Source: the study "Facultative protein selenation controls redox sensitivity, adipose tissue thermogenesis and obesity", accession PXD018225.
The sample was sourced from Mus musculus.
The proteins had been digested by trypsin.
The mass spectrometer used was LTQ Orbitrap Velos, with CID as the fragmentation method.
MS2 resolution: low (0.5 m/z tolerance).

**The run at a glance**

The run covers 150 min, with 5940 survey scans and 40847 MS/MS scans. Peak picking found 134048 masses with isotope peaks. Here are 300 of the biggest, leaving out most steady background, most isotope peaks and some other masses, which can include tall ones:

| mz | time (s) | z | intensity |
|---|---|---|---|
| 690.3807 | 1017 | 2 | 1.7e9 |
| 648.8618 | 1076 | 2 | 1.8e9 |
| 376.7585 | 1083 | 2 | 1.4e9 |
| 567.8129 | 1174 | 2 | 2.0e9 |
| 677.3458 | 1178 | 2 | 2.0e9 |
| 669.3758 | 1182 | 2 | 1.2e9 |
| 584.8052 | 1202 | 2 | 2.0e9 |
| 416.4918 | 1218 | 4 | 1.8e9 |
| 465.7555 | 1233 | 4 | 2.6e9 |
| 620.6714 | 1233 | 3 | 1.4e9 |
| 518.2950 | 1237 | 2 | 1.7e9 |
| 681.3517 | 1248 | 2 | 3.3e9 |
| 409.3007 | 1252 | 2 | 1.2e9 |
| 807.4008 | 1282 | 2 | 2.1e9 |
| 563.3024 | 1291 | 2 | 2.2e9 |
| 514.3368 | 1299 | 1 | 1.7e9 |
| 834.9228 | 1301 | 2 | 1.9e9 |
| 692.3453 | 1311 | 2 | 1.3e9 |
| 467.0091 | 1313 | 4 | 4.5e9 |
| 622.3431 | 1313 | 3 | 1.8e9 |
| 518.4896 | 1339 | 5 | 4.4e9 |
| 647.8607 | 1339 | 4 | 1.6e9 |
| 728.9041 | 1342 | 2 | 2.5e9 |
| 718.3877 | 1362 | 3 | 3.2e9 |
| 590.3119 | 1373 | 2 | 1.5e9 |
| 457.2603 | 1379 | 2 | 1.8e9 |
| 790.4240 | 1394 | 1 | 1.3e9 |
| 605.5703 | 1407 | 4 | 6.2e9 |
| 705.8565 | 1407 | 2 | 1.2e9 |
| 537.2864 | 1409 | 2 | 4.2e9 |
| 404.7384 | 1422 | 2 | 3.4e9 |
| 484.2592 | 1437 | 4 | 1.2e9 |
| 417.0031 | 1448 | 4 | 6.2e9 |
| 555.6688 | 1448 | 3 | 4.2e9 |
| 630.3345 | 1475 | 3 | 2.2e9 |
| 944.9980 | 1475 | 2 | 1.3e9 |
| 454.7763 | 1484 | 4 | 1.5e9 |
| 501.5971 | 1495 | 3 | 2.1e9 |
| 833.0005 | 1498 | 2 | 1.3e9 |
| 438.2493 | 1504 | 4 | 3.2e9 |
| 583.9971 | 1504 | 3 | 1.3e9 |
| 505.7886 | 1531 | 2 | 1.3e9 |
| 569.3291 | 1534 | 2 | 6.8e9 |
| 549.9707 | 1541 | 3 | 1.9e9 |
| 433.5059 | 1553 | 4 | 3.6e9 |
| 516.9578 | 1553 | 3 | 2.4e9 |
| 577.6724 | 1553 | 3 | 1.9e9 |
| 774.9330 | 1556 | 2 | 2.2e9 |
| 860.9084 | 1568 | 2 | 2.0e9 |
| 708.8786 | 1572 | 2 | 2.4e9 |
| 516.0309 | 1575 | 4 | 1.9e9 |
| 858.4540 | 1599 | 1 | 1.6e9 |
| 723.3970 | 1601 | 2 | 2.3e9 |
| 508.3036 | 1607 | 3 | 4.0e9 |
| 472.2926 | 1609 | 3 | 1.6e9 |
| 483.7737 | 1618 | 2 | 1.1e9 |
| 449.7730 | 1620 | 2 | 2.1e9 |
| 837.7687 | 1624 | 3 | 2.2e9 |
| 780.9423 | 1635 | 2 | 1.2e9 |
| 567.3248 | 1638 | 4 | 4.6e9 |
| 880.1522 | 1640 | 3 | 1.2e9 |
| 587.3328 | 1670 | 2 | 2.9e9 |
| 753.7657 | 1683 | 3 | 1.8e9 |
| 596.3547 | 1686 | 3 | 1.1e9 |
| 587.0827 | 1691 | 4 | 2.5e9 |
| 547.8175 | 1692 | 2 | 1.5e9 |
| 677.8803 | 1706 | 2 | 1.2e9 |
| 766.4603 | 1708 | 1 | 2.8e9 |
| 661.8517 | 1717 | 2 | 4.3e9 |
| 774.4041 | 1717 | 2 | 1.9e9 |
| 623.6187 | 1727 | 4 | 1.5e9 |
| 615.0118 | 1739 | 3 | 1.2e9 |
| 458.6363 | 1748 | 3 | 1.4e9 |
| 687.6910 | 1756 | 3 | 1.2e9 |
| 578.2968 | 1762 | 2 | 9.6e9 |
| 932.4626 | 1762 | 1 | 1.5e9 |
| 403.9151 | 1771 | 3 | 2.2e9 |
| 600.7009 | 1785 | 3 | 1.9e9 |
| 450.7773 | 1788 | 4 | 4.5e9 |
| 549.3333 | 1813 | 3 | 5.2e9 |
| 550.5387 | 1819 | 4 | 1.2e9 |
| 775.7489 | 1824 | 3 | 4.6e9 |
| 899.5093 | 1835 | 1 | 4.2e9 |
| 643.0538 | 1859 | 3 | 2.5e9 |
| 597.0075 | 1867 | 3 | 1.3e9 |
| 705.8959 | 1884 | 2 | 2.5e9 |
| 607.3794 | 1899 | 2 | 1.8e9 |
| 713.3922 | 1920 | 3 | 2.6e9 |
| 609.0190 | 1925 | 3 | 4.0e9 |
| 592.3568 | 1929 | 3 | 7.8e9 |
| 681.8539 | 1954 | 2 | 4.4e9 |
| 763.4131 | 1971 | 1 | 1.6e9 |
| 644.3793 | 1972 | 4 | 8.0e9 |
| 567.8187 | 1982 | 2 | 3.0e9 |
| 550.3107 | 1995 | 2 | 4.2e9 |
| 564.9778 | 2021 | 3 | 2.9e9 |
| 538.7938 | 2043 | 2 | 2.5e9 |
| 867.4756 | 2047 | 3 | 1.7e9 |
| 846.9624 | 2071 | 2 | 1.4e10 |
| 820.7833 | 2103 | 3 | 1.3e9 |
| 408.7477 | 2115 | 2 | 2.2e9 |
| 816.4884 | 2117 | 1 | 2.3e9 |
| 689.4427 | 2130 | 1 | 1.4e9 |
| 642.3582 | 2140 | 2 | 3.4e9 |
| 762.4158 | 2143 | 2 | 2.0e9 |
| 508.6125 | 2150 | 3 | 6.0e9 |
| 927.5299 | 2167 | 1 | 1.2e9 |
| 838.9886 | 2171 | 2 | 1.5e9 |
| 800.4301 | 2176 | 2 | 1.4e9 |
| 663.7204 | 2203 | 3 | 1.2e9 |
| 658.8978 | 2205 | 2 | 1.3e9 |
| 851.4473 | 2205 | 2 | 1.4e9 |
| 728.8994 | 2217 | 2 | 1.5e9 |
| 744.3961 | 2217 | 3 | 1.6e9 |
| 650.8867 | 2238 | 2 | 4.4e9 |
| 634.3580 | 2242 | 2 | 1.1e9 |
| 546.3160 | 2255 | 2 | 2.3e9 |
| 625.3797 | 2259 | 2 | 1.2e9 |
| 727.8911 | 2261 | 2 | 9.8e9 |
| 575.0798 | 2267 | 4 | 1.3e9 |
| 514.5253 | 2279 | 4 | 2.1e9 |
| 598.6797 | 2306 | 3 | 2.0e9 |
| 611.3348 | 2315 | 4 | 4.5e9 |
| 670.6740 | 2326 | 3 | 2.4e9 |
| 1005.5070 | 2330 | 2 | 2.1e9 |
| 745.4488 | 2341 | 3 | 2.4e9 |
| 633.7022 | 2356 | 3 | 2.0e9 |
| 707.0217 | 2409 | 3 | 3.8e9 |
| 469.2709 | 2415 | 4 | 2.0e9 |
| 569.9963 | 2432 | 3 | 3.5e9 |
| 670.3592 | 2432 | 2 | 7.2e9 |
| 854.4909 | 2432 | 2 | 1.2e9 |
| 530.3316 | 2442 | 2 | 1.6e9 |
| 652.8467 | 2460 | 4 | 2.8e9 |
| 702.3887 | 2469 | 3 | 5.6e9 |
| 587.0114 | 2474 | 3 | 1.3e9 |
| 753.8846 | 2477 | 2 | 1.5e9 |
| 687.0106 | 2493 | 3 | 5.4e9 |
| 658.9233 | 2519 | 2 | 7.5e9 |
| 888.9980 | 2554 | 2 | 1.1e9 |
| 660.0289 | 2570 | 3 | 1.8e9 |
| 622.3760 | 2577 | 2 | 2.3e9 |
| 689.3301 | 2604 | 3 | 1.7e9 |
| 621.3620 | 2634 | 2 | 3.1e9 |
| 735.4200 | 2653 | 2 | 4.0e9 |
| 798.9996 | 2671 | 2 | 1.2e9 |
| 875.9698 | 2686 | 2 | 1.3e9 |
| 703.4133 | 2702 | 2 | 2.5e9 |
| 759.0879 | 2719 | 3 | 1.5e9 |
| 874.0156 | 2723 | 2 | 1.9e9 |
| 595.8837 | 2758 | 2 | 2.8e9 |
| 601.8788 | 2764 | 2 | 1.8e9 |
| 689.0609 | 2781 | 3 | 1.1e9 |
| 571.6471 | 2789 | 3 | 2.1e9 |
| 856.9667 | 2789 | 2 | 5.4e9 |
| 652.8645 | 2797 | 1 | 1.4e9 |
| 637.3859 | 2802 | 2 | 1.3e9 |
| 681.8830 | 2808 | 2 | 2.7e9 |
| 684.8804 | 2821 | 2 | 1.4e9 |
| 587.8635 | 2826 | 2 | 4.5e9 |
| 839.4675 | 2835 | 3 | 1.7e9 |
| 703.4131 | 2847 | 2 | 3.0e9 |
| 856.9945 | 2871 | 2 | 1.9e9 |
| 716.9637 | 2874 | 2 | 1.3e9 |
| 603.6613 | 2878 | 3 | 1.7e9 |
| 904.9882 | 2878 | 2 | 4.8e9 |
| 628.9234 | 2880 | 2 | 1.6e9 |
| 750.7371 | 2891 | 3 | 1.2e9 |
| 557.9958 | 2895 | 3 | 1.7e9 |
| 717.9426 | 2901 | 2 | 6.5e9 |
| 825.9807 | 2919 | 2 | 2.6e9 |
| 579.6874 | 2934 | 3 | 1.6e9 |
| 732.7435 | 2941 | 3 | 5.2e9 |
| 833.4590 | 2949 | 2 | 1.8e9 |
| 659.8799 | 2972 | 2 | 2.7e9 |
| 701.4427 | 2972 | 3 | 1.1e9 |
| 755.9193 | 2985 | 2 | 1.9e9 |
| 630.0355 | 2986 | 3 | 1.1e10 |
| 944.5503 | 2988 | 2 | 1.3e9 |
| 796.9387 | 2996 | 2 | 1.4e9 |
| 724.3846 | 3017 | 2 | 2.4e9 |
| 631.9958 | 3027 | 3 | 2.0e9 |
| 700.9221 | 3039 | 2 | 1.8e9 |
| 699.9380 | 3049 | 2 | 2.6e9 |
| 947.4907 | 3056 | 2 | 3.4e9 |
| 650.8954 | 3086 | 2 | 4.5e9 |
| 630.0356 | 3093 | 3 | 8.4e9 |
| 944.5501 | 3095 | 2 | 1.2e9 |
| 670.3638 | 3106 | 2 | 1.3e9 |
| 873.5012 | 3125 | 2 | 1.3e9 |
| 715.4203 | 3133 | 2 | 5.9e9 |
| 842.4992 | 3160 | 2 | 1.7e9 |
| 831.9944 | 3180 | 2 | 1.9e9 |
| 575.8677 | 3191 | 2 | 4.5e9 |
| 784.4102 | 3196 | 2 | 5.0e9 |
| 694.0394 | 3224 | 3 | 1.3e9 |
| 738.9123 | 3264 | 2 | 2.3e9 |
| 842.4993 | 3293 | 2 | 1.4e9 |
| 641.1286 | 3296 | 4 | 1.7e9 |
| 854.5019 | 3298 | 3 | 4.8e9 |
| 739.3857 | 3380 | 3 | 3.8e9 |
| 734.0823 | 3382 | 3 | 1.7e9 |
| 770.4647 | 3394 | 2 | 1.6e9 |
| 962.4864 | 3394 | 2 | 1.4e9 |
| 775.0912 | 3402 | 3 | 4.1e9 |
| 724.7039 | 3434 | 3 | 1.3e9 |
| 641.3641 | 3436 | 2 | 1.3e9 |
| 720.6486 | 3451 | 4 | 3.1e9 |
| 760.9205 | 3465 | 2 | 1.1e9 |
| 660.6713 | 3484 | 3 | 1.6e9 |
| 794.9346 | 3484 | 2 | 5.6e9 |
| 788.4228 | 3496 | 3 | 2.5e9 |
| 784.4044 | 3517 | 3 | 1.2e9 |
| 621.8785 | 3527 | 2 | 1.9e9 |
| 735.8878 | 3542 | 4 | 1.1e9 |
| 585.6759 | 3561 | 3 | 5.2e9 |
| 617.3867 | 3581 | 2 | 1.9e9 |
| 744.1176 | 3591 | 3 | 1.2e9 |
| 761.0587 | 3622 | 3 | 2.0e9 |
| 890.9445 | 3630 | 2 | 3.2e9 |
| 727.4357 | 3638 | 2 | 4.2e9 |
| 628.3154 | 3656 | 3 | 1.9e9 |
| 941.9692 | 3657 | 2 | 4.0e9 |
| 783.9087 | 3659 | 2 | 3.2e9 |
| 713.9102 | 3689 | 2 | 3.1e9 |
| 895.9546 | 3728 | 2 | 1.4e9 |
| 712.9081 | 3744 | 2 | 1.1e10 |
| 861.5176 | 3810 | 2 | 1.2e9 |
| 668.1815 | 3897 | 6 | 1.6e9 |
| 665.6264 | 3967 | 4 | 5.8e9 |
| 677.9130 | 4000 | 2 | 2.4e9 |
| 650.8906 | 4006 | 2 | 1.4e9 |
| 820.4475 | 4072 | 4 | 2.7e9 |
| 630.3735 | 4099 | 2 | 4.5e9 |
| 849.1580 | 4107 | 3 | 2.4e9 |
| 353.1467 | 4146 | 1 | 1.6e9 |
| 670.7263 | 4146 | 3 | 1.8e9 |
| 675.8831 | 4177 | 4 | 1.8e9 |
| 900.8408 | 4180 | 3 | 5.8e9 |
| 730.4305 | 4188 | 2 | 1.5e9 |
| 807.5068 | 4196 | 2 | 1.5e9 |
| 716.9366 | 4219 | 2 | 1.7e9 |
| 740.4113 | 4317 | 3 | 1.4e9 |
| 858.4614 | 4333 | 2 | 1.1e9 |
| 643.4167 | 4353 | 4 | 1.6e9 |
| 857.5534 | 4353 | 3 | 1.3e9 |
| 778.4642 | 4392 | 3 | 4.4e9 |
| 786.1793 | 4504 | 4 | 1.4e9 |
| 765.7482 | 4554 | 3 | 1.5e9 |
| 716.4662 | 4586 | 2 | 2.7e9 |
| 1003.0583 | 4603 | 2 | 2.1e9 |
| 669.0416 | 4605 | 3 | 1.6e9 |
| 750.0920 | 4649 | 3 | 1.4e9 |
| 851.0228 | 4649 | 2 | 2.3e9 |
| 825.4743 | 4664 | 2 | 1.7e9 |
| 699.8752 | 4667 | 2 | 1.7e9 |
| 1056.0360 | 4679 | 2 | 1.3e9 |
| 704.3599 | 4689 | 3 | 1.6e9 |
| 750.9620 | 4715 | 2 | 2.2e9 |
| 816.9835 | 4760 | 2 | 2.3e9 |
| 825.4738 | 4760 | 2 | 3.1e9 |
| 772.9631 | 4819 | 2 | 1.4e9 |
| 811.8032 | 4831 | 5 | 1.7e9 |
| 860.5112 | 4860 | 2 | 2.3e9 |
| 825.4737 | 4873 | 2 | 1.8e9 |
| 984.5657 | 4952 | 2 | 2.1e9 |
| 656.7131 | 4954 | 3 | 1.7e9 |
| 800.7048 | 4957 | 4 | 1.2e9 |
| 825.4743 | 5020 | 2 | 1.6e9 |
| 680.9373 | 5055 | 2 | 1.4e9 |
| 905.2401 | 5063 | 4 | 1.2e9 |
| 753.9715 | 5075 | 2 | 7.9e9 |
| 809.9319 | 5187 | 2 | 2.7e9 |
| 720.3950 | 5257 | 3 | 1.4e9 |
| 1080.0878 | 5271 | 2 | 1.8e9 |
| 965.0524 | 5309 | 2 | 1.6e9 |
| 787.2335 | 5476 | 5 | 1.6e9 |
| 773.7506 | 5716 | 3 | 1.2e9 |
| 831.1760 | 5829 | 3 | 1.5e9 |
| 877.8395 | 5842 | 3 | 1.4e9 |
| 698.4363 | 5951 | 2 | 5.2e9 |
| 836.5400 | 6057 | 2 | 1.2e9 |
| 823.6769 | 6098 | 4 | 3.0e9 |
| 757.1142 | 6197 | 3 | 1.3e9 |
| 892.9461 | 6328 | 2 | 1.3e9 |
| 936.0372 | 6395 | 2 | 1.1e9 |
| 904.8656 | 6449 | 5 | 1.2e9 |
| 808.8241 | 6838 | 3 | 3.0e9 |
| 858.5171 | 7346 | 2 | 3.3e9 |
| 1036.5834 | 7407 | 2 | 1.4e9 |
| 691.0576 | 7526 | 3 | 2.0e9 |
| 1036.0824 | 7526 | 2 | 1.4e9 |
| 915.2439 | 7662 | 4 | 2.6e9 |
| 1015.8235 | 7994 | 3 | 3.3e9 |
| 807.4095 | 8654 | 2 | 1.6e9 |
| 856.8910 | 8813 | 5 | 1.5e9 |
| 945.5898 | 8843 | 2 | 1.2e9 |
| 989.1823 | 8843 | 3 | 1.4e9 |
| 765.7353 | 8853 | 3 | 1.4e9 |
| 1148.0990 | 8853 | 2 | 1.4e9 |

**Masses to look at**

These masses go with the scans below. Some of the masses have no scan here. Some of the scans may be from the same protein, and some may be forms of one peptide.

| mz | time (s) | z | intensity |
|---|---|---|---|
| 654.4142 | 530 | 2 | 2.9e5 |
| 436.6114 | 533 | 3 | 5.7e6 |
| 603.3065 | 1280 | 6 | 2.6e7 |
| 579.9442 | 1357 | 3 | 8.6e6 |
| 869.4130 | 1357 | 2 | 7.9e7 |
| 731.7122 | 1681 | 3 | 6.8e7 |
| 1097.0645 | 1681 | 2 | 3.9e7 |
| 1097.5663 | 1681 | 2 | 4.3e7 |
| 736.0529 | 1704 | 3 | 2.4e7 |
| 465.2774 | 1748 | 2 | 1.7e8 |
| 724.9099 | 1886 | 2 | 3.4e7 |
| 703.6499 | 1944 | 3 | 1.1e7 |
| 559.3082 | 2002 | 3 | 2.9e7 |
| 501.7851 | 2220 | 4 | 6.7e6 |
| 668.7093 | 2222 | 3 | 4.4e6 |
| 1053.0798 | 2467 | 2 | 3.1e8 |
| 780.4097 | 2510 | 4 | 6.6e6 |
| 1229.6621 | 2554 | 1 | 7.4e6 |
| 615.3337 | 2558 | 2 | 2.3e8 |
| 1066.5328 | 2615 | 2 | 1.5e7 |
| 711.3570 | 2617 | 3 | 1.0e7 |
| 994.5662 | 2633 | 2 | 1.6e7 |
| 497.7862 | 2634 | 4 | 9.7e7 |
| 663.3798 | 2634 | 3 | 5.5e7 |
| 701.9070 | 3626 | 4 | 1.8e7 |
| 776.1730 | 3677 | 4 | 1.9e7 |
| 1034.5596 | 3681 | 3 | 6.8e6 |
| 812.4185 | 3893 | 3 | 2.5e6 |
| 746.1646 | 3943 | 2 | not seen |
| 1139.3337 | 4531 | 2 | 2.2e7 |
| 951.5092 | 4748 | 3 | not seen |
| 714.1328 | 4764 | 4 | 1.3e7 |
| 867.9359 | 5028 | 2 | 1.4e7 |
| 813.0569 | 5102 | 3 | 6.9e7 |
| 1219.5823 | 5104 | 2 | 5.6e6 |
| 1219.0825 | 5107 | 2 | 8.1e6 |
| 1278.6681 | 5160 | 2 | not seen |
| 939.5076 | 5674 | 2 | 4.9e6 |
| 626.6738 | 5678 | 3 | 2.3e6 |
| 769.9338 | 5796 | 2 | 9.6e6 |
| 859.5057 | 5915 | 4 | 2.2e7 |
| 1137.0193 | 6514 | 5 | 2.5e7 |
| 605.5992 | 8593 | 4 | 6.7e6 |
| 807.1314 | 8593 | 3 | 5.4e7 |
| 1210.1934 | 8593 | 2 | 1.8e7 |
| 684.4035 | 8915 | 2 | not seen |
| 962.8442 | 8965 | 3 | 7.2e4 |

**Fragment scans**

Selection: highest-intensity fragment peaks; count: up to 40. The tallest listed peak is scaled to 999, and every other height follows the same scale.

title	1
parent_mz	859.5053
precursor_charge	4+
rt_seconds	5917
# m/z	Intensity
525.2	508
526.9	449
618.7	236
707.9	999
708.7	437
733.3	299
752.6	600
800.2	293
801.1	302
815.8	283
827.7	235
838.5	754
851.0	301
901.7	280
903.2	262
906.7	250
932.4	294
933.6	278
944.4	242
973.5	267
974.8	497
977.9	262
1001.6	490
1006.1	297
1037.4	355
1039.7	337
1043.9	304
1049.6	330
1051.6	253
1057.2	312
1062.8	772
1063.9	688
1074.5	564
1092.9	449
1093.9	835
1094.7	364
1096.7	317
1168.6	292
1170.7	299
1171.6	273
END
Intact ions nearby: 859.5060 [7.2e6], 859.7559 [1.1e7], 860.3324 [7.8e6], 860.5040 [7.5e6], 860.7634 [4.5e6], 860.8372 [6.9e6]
Possible peptides: {"[+229.1629]-GMSIDQALAQLEFNDK[+229.1629]K[+229.1629]GAQIIK[+229.1629]": "65%"}
Assigned peaks: 1039.7 y12(2+) | 1096.7 y13(2+) | 977.9 y20(3+) | 733.3 b5 | 932.4 b7 | 901.7 y10(2+) or y18(3+)

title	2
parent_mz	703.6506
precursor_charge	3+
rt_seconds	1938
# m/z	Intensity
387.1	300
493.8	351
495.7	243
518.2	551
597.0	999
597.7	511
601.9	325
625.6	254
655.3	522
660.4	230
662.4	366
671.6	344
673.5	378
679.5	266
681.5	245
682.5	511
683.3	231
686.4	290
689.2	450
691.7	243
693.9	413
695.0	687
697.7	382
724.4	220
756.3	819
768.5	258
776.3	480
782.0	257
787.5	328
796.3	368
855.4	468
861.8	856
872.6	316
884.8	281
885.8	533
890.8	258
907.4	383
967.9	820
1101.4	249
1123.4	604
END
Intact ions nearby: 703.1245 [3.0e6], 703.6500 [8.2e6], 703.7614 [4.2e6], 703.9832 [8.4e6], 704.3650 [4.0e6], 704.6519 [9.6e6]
Possible peptides: {"[+229.1629]-TSEDNMTDMVTHMPDR": "99%"}
Assigned peaks: 387.1 y3 | 518.2 y4 | 655.3 y5 | 756.3 y6 | 855.4 y7 | 493.8 y8(2+) | 1101.4 y9 | 601.9 y10(2+) | 724.4 y12(2+) | 782.0 y13(2+) | 662.4 b4 | 776.3 b5 | 907.4 b6 | 1123.4 b8 | 796.3 b12(2+) | 861.8 b13(2+) | 967.9 b15(2+) | 697.7 p-18(3+)

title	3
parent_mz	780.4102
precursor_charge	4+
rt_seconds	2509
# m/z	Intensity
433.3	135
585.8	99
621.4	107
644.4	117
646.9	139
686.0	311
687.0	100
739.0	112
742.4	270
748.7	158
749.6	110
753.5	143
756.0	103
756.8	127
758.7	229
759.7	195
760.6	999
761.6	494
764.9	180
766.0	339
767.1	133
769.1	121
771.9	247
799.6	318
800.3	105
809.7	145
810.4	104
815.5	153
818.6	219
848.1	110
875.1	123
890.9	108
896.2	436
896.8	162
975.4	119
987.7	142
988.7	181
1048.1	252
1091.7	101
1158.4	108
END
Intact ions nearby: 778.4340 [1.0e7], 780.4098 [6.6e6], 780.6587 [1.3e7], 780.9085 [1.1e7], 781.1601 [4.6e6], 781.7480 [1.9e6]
Possible peptides: {"[+229.1629]-HLATGNYLAAELNPDYRDAQNEGK[+229.1629]": "90%"}
Assigned peaks: 433.3 y2 | 818.6 y12(2+) | 875.1 y13(2+) | 975.4 y15(2+) | 766.0 y18(3+) | 585.8 b9(2+) | 621.4 b10(2+) | 686.0 b11(2+) | 742.4 b12(2+) | 799.6 b13(2+) | 848.1 b14(2+) | 1158.4 b19(2+) | 896.2 b22(3+)

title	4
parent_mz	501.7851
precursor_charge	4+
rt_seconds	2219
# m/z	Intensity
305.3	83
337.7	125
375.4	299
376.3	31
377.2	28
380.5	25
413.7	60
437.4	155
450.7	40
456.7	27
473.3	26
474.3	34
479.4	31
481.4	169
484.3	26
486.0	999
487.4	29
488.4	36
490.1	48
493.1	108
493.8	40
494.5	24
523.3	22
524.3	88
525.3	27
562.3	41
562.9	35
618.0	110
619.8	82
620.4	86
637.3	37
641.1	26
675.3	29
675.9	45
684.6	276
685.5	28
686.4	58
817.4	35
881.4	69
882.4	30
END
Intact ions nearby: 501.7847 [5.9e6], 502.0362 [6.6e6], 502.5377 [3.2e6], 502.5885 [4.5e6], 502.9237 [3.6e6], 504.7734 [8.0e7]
Possible peptides: {"[+229.1629]-M[+15.9949]FIEDLHNLNK[+229.1629]R": "99%"}
Assigned peaks: 437.4 y5(2+) | 337.7 y6(3+) | 375.4 y7(3+) | 619.8 y8(2+) | 684.6 y9(2+) | 524.3 b2 | 637.3 b3 | 881.4 b5 | 525.3 b2 M+1 | 882.4 b5 M+1

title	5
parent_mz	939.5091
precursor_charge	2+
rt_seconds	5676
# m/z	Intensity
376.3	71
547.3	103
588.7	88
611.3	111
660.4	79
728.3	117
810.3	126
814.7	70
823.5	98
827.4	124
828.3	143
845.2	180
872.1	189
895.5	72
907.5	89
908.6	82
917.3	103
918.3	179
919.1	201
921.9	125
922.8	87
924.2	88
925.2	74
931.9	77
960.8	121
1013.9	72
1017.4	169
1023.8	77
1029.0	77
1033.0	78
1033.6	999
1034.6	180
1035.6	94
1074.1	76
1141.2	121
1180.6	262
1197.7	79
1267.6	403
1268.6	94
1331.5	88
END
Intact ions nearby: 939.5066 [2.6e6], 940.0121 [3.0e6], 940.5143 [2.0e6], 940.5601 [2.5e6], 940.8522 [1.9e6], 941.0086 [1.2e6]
Possible peptides: {"YSNFVSFPLYLNGK[+229.1629]": "99%"}
Assigned peaks: 376.3 y1 | 547.3 y3 | 660.4 y4 | 823.5 y5 | 1033.6 y7 | 1180.6 y8 | 1267.6 y9 | 814.7 y12(2+) | 611.3 b5 | 845.2 b7 | 1331.5 b11 | 827.4 b7-18 | 828.3 b7-17 | 1034.6 y7 M+1 | 1268.6 y9 M+1

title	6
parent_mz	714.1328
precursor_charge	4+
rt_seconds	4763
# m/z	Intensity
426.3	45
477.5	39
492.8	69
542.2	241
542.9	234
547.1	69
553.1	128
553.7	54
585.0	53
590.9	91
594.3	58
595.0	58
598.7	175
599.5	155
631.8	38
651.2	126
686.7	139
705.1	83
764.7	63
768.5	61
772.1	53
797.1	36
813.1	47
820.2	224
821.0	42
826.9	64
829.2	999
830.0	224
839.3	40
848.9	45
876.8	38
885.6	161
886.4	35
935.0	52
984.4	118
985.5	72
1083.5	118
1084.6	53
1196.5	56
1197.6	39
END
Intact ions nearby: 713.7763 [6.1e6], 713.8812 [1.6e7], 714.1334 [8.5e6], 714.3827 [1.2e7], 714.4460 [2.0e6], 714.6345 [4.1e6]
Possible peptides: {"[+229.1629]-LVC[+125.0477]EGQVLPEM[+15.9949]EIHLQTDAK[+229.1629] as its M+1 isotope": "50%", "[+229.1629]-LVC[+125.0477]EGQVLP[+15.9949]EMEIHLQTDAK[+229.1629] as its M+1 isotope": "10%"}
Localization is not certain.
Assigned peaks under the best match: 829.2 y12(2+) | 553.1 y12(3+) | 885.6 y13(2+) | 590.9 y13(3+) | 935.0 y14(2+) | 984.4 b6 | 1083.5 b7 | 542.2 b7(2+) | 1196.5 b8 | 820.2 y12-18(2+) | 985.5 b6 M+1 | 1084.6 b7 M+1 | 1197.6 b8 M+1

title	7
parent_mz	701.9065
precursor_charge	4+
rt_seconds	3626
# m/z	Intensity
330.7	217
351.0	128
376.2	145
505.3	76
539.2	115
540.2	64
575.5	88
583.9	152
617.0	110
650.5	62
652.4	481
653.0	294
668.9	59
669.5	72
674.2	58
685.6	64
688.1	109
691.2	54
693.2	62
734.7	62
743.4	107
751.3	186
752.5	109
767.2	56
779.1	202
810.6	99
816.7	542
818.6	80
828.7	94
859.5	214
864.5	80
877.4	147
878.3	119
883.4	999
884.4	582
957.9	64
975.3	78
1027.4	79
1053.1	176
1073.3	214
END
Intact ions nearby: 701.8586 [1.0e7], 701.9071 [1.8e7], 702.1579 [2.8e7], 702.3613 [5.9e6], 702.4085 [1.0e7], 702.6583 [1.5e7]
Possible peptides: {"[+229.1629]-QLSGQLAELK[+229.1629]EQMTEQRK[+229.1629]": "99%"}
Assigned peaks: 376.2 y1 | 330.7 y3(2+) | 575.5 y7(2+) | 818.6 y9(2+) | 583.9 y10(3+) | 975.3 y12(2+) | 650.5 y12(3+) | 688.1 y13(3+) | 779.1 y16(3+) | 816.7 y17(3+) | 743.4 b5 | 828.7 b11(2+) | 1073.3 b15(2+) | 883.4 b12-18(2+)

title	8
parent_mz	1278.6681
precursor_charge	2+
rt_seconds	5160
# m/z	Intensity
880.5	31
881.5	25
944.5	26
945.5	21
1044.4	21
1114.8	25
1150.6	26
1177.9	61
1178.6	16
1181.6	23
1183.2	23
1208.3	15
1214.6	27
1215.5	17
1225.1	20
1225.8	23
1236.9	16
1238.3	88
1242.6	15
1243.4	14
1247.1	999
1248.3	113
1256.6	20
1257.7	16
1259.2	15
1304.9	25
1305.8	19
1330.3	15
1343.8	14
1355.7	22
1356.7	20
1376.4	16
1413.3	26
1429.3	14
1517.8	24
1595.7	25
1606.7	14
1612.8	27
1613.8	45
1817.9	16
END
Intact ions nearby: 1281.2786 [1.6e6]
Possible peptides: {"[+229.1629]-QVGPEMGGEQLGTVPM[+15.9949]PILMAR": "35%", "[+229.1629]-QVGPEMGGEQLGTVPMPILM[+15.9949]AR": "25%"}
Localization is not certain.
Assigned peaks under the best match: 944.5 y8 | 1114.8 b9 | 1355.7 b11 | 1612.8 b14 | 1225.8 b10-17 | 1595.7 b14-17 | 1214.6 a10 | 1356.7 b11 M+1

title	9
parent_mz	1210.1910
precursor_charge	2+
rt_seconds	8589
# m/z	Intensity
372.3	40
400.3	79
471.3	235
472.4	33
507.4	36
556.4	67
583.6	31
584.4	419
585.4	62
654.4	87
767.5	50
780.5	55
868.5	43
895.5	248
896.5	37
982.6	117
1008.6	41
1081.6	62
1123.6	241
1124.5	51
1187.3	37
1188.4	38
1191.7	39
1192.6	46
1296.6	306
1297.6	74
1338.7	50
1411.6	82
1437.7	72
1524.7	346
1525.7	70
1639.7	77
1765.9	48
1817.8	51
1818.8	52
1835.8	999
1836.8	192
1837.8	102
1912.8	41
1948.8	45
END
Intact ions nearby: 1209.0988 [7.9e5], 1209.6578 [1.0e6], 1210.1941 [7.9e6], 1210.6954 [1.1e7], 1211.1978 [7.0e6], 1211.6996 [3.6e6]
Possible peptides: {"[+229.1629]-GIAIPVDLDSQVNTLFMK[+229.1629]": "99%"}
Assigned peaks: 507.4 y2 | 654.4 y3 | 767.5 y4 | 868.5 y5 | 982.6 y6 | 1081.6 y7 | 1296.6 y9 | 1411.6 y10 | 1524.7 y11 | 1639.7 y12 | 1835.8 y14 | 400.3 b2 | 471.3 b3 | 584.4 b4 | 780.5 b6 | 895.5 b7 | 1008.6 b8 | 1123.6 b9 | 1338.7 b11 | 1437.7 b12 | 1765.9 b15 | 1912.8 b16 | 1191.7 y8-18 | 1817.8 y14-18 | 372.3 a2 | 556.4 a4 | 472.4 b3 M+1 | 585.4 b4 M+1 | 896.5 b7 M+1 | 1124.5 b9 M+1 | 1297.6 y9 M+1 | 1525.7 y11 M+1 | 1836.8 y14 M+1

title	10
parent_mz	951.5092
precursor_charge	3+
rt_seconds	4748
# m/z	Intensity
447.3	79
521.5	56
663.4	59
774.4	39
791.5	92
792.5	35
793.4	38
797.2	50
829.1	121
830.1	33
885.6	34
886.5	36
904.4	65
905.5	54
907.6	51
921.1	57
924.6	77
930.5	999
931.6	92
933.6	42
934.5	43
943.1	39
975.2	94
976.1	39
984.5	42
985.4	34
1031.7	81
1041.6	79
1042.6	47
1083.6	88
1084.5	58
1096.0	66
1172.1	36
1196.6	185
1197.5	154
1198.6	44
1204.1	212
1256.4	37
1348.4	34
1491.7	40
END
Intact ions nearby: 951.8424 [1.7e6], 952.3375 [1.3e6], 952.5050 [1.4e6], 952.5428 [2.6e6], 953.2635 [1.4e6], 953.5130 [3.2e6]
Possible peptides: {"[+229.1629]-LVC[+125.0477]EGQVLPEM[+15.9949]EIHLQTDAK[+229.1629]": "90%"}
Assigned peaks: 447.3 y2 | 663.4 y4 | 791.5 y5 | 904.4 y6 | 1041.6 y7 | 521.5 y7(2+) | 829.1 y12(2+) | 885.6 y13(2+) | 984.5 b6 | 1083.6 b7 | 1196.6 b8 | 975.2 b14(2+) | 1031.7 b15(2+) | 774.4 y5-17 | 886.5 y6-18 | 792.5 y5 M+1 | 1042.6 y7 M+1 | 1084.5 b7 M+1 | 1197.5 b8 M+1

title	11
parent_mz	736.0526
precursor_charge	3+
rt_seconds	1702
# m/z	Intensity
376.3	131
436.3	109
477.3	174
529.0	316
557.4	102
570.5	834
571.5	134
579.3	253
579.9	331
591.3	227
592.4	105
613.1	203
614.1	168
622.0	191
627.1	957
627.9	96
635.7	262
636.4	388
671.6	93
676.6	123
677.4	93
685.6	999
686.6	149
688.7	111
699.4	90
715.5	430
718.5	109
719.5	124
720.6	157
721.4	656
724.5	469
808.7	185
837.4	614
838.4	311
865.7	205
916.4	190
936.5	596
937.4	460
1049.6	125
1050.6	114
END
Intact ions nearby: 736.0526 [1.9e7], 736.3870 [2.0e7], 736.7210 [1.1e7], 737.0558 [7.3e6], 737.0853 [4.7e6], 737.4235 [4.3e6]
Possible peptides: no peptide assigned

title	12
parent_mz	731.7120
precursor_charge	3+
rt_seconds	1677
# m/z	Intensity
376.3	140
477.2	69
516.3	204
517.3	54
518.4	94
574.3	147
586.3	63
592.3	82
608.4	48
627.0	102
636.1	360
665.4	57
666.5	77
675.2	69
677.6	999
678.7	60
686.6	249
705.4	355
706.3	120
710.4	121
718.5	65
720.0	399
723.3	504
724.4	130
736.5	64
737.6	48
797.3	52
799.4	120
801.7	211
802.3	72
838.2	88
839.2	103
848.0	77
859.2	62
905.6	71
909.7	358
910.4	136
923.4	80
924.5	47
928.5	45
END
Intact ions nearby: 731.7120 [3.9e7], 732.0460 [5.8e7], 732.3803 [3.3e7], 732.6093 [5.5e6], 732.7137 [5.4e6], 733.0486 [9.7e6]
Possible peptides: {"[+229.1629]-QASPGEQEDVTVMDTK[+229.1629]": "90%"}
Assigned peaks: 376.3 y1 | 477.2 y2 | 592.3 y3 | 723.3 y4 | 923.4 y6 | 839.2 y13(2+) | 516.3 b3 | 799.4 b6 | 586.3 b9(2+) | 636.1 b10(2+) | 686.6 b11(2+) | 801.7 b13(2+) | 909.7 b15(2+) | 574.3 y3-18 | 705.4 y4-18 | 627.0 b10-18(2+) | 677.6 b11-18(2+) | 910.4 b7-17 or y15-17(2+) | 517.3 b3 M+1 | 724.4 y4 M+1 | 924.5 y6 M+1

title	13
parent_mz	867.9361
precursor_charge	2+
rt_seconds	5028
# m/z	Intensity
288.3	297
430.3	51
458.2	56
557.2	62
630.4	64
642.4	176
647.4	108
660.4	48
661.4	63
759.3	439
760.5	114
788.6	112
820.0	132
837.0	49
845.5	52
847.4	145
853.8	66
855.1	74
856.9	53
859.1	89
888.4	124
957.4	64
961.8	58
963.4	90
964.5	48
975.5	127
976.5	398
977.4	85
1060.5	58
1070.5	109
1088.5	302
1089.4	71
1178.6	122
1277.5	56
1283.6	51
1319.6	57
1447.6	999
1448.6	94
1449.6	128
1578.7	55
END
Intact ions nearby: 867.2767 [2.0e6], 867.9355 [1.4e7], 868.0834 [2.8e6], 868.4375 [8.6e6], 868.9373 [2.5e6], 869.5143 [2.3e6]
Possible peptides: {"[+229.1629]-C[+125.0477]VSDESLPFDLR": "99%"}
Assigned peaks: 288.3 y2 | 647.4 y5 | 847.4 y7 | 976.5 y8 | 1178.6 y10 | 1277.5 y11 | 458.2 b1 | 557.2 b2 | 759.3 b4 | 888.4 b5 | 975.5 b6 | 1088.5 b7 | 1447.6 b10 | 957.4 b6-18 | 1070.5 b7-18 | 430.3 a1 | 1060.5 a7 | 859.1 p-18(2+) | 977.4 y8 M+1 | 1089.4 b7 M+1 | 1448.6 b10 M+1

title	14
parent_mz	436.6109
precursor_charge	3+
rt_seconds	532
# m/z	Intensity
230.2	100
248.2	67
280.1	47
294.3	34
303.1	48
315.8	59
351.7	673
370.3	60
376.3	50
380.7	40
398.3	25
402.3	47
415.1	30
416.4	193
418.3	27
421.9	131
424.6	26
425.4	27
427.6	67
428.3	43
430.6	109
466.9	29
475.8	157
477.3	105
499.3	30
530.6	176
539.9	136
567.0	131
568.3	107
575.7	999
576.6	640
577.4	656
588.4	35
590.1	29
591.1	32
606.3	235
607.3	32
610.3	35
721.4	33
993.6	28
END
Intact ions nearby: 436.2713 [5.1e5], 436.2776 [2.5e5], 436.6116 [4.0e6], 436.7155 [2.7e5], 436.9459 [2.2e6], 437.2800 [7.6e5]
Possible peptides: {"[+229.1629]-FVNIQTK[+229.1629]": "90%"}
Assigned peaks: 376.3 y1 | 477.3 y2 | 416.4 b5(2+) | 588.4 y3-17 | 430.6 p-18(3+)

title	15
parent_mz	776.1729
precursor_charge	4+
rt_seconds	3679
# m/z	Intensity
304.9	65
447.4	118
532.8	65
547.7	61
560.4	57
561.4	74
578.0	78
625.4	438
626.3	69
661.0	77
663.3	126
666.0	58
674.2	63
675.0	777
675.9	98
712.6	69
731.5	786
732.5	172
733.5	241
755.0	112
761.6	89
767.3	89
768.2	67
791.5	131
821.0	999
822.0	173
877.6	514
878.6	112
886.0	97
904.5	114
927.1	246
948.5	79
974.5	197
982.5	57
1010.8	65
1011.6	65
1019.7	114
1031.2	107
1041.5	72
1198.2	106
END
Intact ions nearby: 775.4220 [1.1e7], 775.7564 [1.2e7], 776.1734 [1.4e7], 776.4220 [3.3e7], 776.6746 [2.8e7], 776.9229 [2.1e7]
Against scan 10, this peptide measures about 249.16 Da heavier. Recurring here: scan 10's y2, y4, y5, y6 and y7.
Possible peptides: {"HK[+229.1629]LVC[+125.0477]EGQVLPEMEIHLQTDAK[+229.1629]": "99%"}
Assigned peaks: 447.4 y2 | 663.3 y4 | 791.5 y5 | 904.5 y6 | 1041.5 y7 | 578.0 y8(2+) | 821.0 y12(2+) | 547.7 y12(3+) | 877.6 y13(2+) | 927.1 y14(2+) | 661.0 y15(3+) | 1019.7 y16(2+) | 1198.2 y18(2+) | 304.9 b3(2+) | 532.8 b6(2+) | 561.4 b7(2+) | 625.4 b8(2+) | 675.0 b9(2+) | 731.5 b10(2+) | 974.5 b14(2+) | 1031.2 b15(2+) | 733.5 b16(3+) | 886.0 b20(3+)

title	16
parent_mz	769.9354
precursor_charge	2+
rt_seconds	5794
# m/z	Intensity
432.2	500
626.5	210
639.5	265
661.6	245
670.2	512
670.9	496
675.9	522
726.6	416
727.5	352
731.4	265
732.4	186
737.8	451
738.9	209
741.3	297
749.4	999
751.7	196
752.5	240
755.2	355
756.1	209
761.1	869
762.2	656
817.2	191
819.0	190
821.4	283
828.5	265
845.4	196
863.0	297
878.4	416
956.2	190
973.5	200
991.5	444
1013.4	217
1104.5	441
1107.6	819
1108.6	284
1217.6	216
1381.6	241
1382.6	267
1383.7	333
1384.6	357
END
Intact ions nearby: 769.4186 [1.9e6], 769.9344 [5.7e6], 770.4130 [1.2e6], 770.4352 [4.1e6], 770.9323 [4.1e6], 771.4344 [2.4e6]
Possible peptides: {"[+229.1629]-SDANNFLILFR": "99%"}
Assigned peaks: 661.6 y5 | 1107.6 y9 | 432.2 b2 | 731.4 b5 | 878.4 b6 | 991.5 b7 | 1104.5 b8 | 1217.6 b9 | 973.5 b7-18 | 761.1 p-18(2+) | 1108.6 y9 M+1

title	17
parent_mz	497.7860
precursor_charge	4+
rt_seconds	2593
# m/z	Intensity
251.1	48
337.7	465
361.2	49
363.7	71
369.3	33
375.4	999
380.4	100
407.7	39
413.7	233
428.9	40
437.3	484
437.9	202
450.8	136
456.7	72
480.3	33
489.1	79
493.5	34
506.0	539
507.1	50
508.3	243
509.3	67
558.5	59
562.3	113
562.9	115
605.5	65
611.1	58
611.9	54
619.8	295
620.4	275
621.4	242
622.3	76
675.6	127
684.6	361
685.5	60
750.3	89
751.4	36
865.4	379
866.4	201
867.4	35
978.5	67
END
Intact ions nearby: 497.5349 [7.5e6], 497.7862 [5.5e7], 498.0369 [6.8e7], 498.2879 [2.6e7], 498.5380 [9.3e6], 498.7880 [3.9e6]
Against scan 4, this peptide measures about 16.00 Da lighter. The peaks in common include scan 4's y5(2+), y6(3+), y7(3+), y8(2+) and y9(2+). Moved by the same mass: that scan's b2 to 508.3, b5 to 865.4.
Possible peptides: {"[+229.1629]-MFIEDLHNLNK[+229.1629]R": "99%"}
Assigned peaks: 380.4 y4(2+) | 437.3 y5(2+) | 506.0 y6(2+) | 337.7 y6(3+) | 562.3 y7(2+) | 375.4 y7(3+) | 619.8 y8(2+) | 413.7 y8(3+) | 684.6 y9(2+) | 361.2 b1 | 508.3 b2 | 750.3 b4 | 865.4 b5 | 978.5 b6 | 558.5 b7(2+) | 675.6 y9-18(2+) | 480.3 a2 | 509.3 b2 M+1 | 751.4 b4 M+1 | 866.4 b5 M+1

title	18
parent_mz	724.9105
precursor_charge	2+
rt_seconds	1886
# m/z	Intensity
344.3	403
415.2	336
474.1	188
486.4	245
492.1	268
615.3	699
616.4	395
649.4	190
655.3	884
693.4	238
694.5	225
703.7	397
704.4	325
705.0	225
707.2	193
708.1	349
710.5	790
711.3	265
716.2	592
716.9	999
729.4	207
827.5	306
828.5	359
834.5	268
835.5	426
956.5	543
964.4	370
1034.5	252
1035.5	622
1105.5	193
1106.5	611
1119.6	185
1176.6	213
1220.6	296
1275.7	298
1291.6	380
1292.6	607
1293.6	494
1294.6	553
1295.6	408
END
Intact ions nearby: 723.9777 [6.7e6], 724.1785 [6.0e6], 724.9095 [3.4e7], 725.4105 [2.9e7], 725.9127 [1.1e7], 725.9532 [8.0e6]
Possible peptides: {"[+229.1629]-NAAEIVQYGVR": "99%"}
Assigned peaks: 834.5 y7 | 1034.5 y9 | 1105.5 y10 | 344.3 b1 | 415.2 b2 | 486.4 b3 | 615.3 b4 | 827.5 b6 | 716.2 p-18(2+)

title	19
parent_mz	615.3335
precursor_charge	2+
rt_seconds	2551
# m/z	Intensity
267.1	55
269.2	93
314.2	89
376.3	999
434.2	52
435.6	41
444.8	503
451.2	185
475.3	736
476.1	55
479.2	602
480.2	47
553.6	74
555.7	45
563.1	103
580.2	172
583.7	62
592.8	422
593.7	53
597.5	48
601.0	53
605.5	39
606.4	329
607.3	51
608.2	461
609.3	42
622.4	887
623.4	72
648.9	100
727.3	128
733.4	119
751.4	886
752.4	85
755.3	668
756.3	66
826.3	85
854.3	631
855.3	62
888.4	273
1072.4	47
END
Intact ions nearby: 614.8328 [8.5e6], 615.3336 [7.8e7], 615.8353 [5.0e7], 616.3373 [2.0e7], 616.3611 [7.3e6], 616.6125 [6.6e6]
Possible peptides: {"C[+125.0477]LHEFVK[+229.1629]": "99%"}
Assigned peaks: 376.3 y1 | 475.3 y2 | 622.4 y3 | 751.4 y4 | 888.4 y5 | 444.8 y5(2+) | 479.2 b3 | 608.2 b4 | 755.3 b5 | 854.3 b6 | 605.5 y3-17 | 733.4 y4-18 | 314.2 a2 | 451.2 a3 | 580.2 a4 | 727.3 a5 | 826.3 a6 | 606.4 p-18(2+) | 480.2 b3 M+1 | 609.3 b4 M+1 | 623.4 y3 M+1 | 752.4 y4 M+1 | 756.3 b5 M+1 | 855.3 b6 M+1

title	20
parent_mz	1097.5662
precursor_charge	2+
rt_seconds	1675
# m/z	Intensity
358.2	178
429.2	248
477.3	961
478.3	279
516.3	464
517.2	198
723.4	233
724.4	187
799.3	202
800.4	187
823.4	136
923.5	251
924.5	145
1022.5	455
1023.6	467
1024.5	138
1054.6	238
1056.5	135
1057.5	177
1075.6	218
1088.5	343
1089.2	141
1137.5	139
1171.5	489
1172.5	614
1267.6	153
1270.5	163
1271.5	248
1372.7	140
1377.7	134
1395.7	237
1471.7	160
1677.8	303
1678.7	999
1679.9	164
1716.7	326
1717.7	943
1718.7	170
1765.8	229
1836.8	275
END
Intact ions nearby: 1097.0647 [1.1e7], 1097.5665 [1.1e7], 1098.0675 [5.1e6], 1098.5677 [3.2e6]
Possible peptides: {"[+229.1629]-QASPGEQEDVTVMDTK[+229.1629] as its M+1 isotope": "75%", "[+229.1629]-QASPGEQ[+0.9840]EDVTVMDTK[+229.1629]": "25%"}
The 1 Da shift has two readings: isotope or deamidation.
Assigned peaks under the best match: 477.3 y2 | 723.4 y4 | 923.5 y6 | 1022.5 y7 | 1137.5 y8 | 1677.8 y13 | 358.2 b1 | 429.2 b2 | 516.3 b3 | 799.3 b6 | 1056.5 b8 | 1171.5 b9 | 1270.5 b10 | 1716.7 b14 | 1377.7 y10-17 | 1088.5 p-18(2+) | 478.3 y2 M+1 | 517.2 b3 M+1 | 924.5 y6 M+1

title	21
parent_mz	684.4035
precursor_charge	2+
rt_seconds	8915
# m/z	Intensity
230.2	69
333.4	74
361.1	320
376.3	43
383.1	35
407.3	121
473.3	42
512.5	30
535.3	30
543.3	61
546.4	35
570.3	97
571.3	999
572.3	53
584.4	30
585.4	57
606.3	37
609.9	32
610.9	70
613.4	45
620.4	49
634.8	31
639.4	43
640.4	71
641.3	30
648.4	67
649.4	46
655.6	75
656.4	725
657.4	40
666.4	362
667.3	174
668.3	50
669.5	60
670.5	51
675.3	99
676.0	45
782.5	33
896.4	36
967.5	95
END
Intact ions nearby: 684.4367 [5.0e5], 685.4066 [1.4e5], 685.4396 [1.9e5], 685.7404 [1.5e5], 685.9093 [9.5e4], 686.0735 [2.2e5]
Possible peptides: no confident match

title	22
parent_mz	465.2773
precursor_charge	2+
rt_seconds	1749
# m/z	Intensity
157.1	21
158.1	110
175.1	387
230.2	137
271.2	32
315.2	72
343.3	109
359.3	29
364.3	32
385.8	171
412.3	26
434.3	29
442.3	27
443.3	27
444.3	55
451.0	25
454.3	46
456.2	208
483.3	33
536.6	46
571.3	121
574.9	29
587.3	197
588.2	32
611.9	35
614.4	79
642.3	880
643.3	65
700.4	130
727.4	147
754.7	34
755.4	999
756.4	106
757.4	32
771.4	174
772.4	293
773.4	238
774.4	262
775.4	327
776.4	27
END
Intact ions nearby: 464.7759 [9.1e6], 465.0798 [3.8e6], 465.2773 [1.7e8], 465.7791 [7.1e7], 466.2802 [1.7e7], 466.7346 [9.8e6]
Possible peptides: no confident match

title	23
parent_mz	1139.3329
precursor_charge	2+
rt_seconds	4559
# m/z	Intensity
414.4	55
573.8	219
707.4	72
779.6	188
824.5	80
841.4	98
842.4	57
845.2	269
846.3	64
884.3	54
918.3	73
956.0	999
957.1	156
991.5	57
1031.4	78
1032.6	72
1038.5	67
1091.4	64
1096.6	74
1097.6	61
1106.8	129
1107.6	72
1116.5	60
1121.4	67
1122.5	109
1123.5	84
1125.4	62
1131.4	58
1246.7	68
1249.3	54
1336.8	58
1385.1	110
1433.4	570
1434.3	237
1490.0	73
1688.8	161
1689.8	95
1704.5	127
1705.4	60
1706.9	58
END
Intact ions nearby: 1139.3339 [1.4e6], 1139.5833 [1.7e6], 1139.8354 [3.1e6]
Possible peptides: no confident match

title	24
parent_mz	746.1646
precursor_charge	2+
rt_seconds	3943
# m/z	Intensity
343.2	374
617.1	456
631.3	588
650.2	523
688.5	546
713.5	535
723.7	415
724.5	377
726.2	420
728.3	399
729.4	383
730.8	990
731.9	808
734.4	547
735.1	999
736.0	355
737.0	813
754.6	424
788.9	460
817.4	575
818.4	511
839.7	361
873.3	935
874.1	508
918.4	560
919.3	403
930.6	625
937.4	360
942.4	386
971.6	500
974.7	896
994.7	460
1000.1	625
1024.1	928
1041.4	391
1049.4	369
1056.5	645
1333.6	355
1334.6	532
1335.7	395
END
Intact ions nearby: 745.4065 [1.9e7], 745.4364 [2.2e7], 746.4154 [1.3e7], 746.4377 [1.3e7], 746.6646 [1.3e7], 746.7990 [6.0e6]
Possible peptides: no reliable match

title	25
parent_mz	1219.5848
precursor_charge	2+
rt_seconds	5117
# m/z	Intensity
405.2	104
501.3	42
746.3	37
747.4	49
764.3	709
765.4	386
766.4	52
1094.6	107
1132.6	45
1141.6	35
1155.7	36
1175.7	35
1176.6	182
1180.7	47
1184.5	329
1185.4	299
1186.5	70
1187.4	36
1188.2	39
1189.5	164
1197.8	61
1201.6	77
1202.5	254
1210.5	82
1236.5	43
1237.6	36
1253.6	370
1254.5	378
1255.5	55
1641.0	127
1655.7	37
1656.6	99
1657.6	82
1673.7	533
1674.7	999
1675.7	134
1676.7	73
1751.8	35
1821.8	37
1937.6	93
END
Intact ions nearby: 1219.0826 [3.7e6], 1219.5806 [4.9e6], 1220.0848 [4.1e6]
Possible peptides: {"[+229.1629]-RDFTFNQDSFADFPDMVR as its M+1 isotope": "45%", "[+229.1629]-RDFTFNQ[+0.9840]DSFADFPDMVR": "10%"}
The 1 Da shift has two readings: isotope or deamidation.
Assigned peaks under the best match: 405.2 y3 | 764.3 y6 | 1184.5 y10 | 501.3 b2 | 1253.6 b8 | 1673.7 b12 | 746.3 y6-18 | 747.4 y6-17 | 1236.5 b8-17 | 1655.7 b12-18 | 1656.6 b12-17 | 765.4 y6 M+1 | 1185.4 y10 M+1 | 1237.6 b8-17 M+1 | 1657.6 b12-17 M+1

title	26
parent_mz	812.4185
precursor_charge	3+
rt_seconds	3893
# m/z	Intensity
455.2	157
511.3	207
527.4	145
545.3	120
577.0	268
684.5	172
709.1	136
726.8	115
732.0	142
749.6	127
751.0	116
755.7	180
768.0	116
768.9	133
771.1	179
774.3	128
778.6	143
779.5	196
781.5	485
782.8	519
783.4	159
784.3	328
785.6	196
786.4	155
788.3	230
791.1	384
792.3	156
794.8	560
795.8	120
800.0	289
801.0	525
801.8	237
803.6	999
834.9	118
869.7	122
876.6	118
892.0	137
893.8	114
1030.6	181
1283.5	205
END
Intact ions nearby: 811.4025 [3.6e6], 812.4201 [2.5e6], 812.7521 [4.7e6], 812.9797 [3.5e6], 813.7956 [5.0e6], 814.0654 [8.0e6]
Possible peptides: unassigned

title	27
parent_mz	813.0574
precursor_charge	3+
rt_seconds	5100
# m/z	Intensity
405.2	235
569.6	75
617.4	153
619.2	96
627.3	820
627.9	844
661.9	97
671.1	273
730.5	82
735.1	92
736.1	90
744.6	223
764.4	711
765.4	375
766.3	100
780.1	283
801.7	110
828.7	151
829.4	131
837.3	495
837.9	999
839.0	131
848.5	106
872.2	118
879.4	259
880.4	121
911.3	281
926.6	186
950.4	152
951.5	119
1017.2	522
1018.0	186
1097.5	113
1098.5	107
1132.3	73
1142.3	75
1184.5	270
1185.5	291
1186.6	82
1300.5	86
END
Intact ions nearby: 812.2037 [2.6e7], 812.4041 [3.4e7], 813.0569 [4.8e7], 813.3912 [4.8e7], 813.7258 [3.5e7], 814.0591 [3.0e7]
Possible peptides: {"[+229.1629]-RDFTFNQDSFADFPDMVR": "99%"}
Assigned peaks: 405.2 y3 | 617.4 y5 | 764.4 y6 | 879.4 y7 | 950.4 y8 | 1097.5 y9 | 1184.5 y10 | 569.6 b7(2+) | 627.3 b8(2+) | 671.1 b9(2+) | 744.6 b10(2+) | 780.1 b11(2+) | 837.3 b12(2+) | 911.3 b13(2+) | 1017.2 b15(2+) | 1132.3 b17(2+) | 661.9 b9-18(2+) | 765.4 y6 M+1 | 880.4 y7 M+1

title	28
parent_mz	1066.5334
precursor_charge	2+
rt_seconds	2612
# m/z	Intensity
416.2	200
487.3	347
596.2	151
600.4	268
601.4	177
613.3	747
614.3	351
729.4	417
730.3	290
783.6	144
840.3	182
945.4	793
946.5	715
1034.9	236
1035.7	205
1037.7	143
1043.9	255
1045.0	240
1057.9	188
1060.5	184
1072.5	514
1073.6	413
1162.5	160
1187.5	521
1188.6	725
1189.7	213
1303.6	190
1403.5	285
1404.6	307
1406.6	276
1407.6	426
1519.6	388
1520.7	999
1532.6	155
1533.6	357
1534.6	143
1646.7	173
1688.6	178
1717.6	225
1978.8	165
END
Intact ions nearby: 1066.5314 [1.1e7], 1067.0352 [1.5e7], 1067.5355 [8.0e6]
Possible peptides: {"[+229.1629]-GEAIETDDTMGGIPAVNGR": "99%"}
Assigned peaks: 613.3 y6 | 783.6 y8 | 840.3 y9 | 1072.5 y11 | 1187.5 y12 | 1403.5 y14 | 1532.6 y15 | 416.2 b2 | 487.3 b3 | 600.4 b4 | 729.4 b5 | 945.4 b7 | 1060.5 b8 | 1406.6 b12 | 1519.6 b13 | 596.2 y6-17 | 614.3 y6 M+1 | 1073.6 y11 M+1 | 1404.6 y14 M+1

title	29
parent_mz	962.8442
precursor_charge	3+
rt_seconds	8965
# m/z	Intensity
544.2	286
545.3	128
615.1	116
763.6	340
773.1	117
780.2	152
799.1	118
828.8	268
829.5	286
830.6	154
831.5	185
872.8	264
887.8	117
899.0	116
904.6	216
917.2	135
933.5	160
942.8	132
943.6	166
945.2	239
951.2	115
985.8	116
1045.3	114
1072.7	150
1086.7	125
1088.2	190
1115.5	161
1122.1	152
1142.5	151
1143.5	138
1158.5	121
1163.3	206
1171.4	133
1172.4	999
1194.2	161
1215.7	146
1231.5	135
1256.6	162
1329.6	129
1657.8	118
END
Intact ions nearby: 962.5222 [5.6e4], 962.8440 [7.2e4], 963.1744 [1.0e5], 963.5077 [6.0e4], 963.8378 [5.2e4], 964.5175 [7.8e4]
Possible peptides: {"[+229.1629]-VSITELAQASNSLISWGQDLPAQASA": "60%"}
Assigned peaks: 544.2 y6 | 1143.5 y11 | 1657.8 y16 | 943.6 b7 | 1142.5 b9 | 872.8 b15(2+) | 1115.5 b19(2+) | 1172.4 b20(2+) | 1256.6 b22(2+) | 763.6 b13-18(2+) | 1163.3 b20-18(2+) | 545.3 y6 M+1

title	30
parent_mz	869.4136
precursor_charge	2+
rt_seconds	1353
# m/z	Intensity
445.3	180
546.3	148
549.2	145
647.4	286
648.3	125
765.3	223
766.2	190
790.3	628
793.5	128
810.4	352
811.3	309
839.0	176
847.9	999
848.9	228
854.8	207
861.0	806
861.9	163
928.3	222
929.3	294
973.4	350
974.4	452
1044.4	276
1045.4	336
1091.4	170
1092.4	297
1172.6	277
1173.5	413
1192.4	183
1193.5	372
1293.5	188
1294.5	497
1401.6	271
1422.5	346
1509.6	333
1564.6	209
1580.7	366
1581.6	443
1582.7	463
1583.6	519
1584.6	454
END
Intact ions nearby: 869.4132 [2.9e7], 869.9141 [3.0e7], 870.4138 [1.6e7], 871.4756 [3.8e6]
Possible peptides: {"[+229.1629]-SQTTYYAQC[+125.0477]YR": "99%"}
Assigned peaks: 765.3 y5 | 928.3 y6 | 1091.4 y7 | 1192.4 y8 | 1293.5 y9 | 445.3 b2 | 546.3 b3 | 647.4 b4 | 810.4 b5 | 973.4 b6 | 1044.4 b7 | 1172.6 b8 | 549.2 y3-17 | 793.5 b5-17 | 648.3 b4 M+1

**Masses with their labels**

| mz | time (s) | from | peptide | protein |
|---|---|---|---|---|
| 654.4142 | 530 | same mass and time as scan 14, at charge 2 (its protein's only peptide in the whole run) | [+229.1629]-FVNIQTK[+229.1629] | Garem1 (rests on one peptide) |
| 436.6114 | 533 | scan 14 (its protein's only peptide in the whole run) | [+229.1629]-FVNIQTK[+229.1629] | Garem1 (rests on one peptide) |
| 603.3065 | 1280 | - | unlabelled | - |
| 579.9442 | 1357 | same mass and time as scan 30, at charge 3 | [+229.1629]-SQTTYYAQC[+125.0477]YR | Sh3glb2 |
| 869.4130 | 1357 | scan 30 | [+229.1629]-SQTTYYAQC[+125.0477]YR | Sh3glb2 |
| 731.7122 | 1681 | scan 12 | [+229.1629]-QASPGEQEDVTVMDTK[+229.1629] | Itpr2 |
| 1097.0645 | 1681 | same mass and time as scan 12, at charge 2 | [+229.1629]-QASPGEQEDVTVMDTK[+229.1629] | Itpr2 |
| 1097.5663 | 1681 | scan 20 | [+229.1629]-QASPGEQEDVTVMDTK[+229.1629] as its M+1 isotope (uncertain) | Itpr2 |
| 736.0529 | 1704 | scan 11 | unlabelled | - |
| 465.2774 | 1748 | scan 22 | unlabelled | - |
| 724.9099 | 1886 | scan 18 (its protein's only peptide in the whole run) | [+229.1629]-NAAEIVQYGVR | Sema3c (rests on one peptide) |
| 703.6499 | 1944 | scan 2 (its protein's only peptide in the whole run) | [+229.1629]-TSEDNMTDMVTHMPDR | Arhgap23 (rests on one peptide) |
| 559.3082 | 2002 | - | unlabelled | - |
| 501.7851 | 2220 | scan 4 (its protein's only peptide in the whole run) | [+229.1629]-M[+15.9949]FIEDLHNLNK[+229.1629]R | Mrpl51 (rests on one peptide) |
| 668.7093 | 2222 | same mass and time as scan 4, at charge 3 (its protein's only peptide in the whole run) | [+229.1629]-M[+15.9949]FIEDLHNLNK[+229.1629]R | Mrpl51 (rests on one peptide) |
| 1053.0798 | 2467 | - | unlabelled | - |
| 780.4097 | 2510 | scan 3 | [+229.1629]-HLATGNYLAAELNPDYRDAQNEGK[+229.1629] | Itpr2 |
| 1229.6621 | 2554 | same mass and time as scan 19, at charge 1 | C[+125.0477]LHEFVK[+229.1629] | Sh3glb2 |
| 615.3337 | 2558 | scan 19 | C[+125.0477]LHEFVK[+229.1629] | Sh3glb2 |
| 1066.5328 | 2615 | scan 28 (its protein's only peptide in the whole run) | [+229.1629]-GEAIETDDTMGGIPAVNGR | Pip5k1c (rests on one peptide) |
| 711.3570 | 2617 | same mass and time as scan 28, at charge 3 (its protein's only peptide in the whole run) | [+229.1629]-GEAIETDDTMGGIPAVNGR | Pip5k1c (rests on one peptide) |
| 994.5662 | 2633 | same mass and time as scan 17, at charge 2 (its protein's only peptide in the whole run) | [+229.1629]-MFIEDLHNLNK[+229.1629]R | Mrpl51 (rests on one peptide) |
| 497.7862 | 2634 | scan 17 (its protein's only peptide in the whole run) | [+229.1629]-MFIEDLHNLNK[+229.1629]R | Mrpl51 (rests on one peptide) |
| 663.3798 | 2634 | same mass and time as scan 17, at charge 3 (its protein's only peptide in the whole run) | [+229.1629]-MFIEDLHNLNK[+229.1629]R | Mrpl51 (rests on one peptide) |
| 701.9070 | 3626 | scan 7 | [+229.1629]-QLSGQLAELK[+229.1629]EQMTEQRK[+229.1629] | Itpr2 |
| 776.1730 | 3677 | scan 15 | HK[+229.1629]LVC[+125.0477]EGQVLPEMEIHLQTDAK[+229.1629] | Trap1 |
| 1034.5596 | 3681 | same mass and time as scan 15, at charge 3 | HK[+229.1629]LVC[+125.0477]EGQVLPEMEIHLQTDAK[+229.1629] | Trap1 |
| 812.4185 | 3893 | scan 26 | unlabelled | - |
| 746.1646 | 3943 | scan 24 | unlabelled | - |
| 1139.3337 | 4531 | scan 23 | unlabelled | - |
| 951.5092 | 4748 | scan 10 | [+229.1629]-LVC[+125.0477]EGQVLPEM[+15.9949]EIHLQTDAK[+229.1629] | Trap1 |
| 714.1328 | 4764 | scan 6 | [+229.1629]-LVC[+125.0477]EGQVLPEM[+15.9949]EIHLQTDAK[+229.1629] as its M+1 isotope (only a guess) | Trap1, if the peptide is right |
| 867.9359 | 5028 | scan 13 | [+229.1629]-C[+125.0477]VSDESLPFDLR | Itpr2 |
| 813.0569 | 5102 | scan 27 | [+229.1629]-RDFTFNQDSFADFPDMVR | Gaa |
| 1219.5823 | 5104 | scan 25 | [+229.1629]-RDFTFNQDSFADFPDMVR as its M+1 isotope (only a guess) | Gaa, if the peptide is right |
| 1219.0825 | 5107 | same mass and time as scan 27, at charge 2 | [+229.1629]-RDFTFNQDSFADFPDMVR | Gaa |
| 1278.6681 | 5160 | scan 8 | [+229.1629]-QVGPEMGGEQLGTVPM[+15.9949]PILMAR (only a guess) | Miga2, if the peptide is right |
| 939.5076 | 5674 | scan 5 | YSNFVSFPLYLNGK[+229.1629] | Trap1 |
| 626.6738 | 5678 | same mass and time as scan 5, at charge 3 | YSNFVSFPLYLNGK[+229.1629] | Trap1 |
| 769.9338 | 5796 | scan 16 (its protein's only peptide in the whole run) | [+229.1629]-SDANNFLILFR | Camsap2 (rests on one peptide) |
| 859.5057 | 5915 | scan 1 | [+229.1629]-GMSIDQALAQLEFNDK[+229.1629]K[+229.1629]GAQIIK[+229.1629] (uncertain) | Mrpl22, if the peptide is right |
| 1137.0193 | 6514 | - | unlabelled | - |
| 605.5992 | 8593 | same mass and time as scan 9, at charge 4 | [+229.1629]-GIAIPVDLDSQVNTLFMK[+229.1629] | Itpr2 |
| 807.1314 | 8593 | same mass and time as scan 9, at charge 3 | [+229.1629]-GIAIPVDLDSQVNTLFMK[+229.1629] | Itpr2 |
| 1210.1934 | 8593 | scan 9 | [+229.1629]-GIAIPVDLDSQVNTLFMK[+229.1629] | Itpr2 |
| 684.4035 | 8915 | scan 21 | unlabelled | - |
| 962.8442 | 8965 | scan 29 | [+229.1629]-VSITELAQASNSLISWGQDLPAQASA (uncertain) | Ddrgk1, if the peptide is right |

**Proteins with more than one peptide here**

- Scans 3, 7, 9, 12, 13 and 20: 5 peptides of Inositol 1,4,5-trisphosphate-gated calcium channel ITPR2 (Itpr2, Q9Z329). These scans cover residues 307-330, 764-775, 955-970, 1548-1565 and 2662-2679 of its 2701 residues.
- Scans 5, 10 and 15: 3 peptides of Heat shock protein 75 kDa, mitochondrial (Trap1, Q9CQN1). These scans cover residues 131-152 and 279-292 of its 706 residues. Scan 6 may belong here too.
- Scans 19 and 30: 2 peptides of Endophilin-B2 (Sh3glb2, Q8R3V5). These scans cover residues 252-269 of its 400 residues.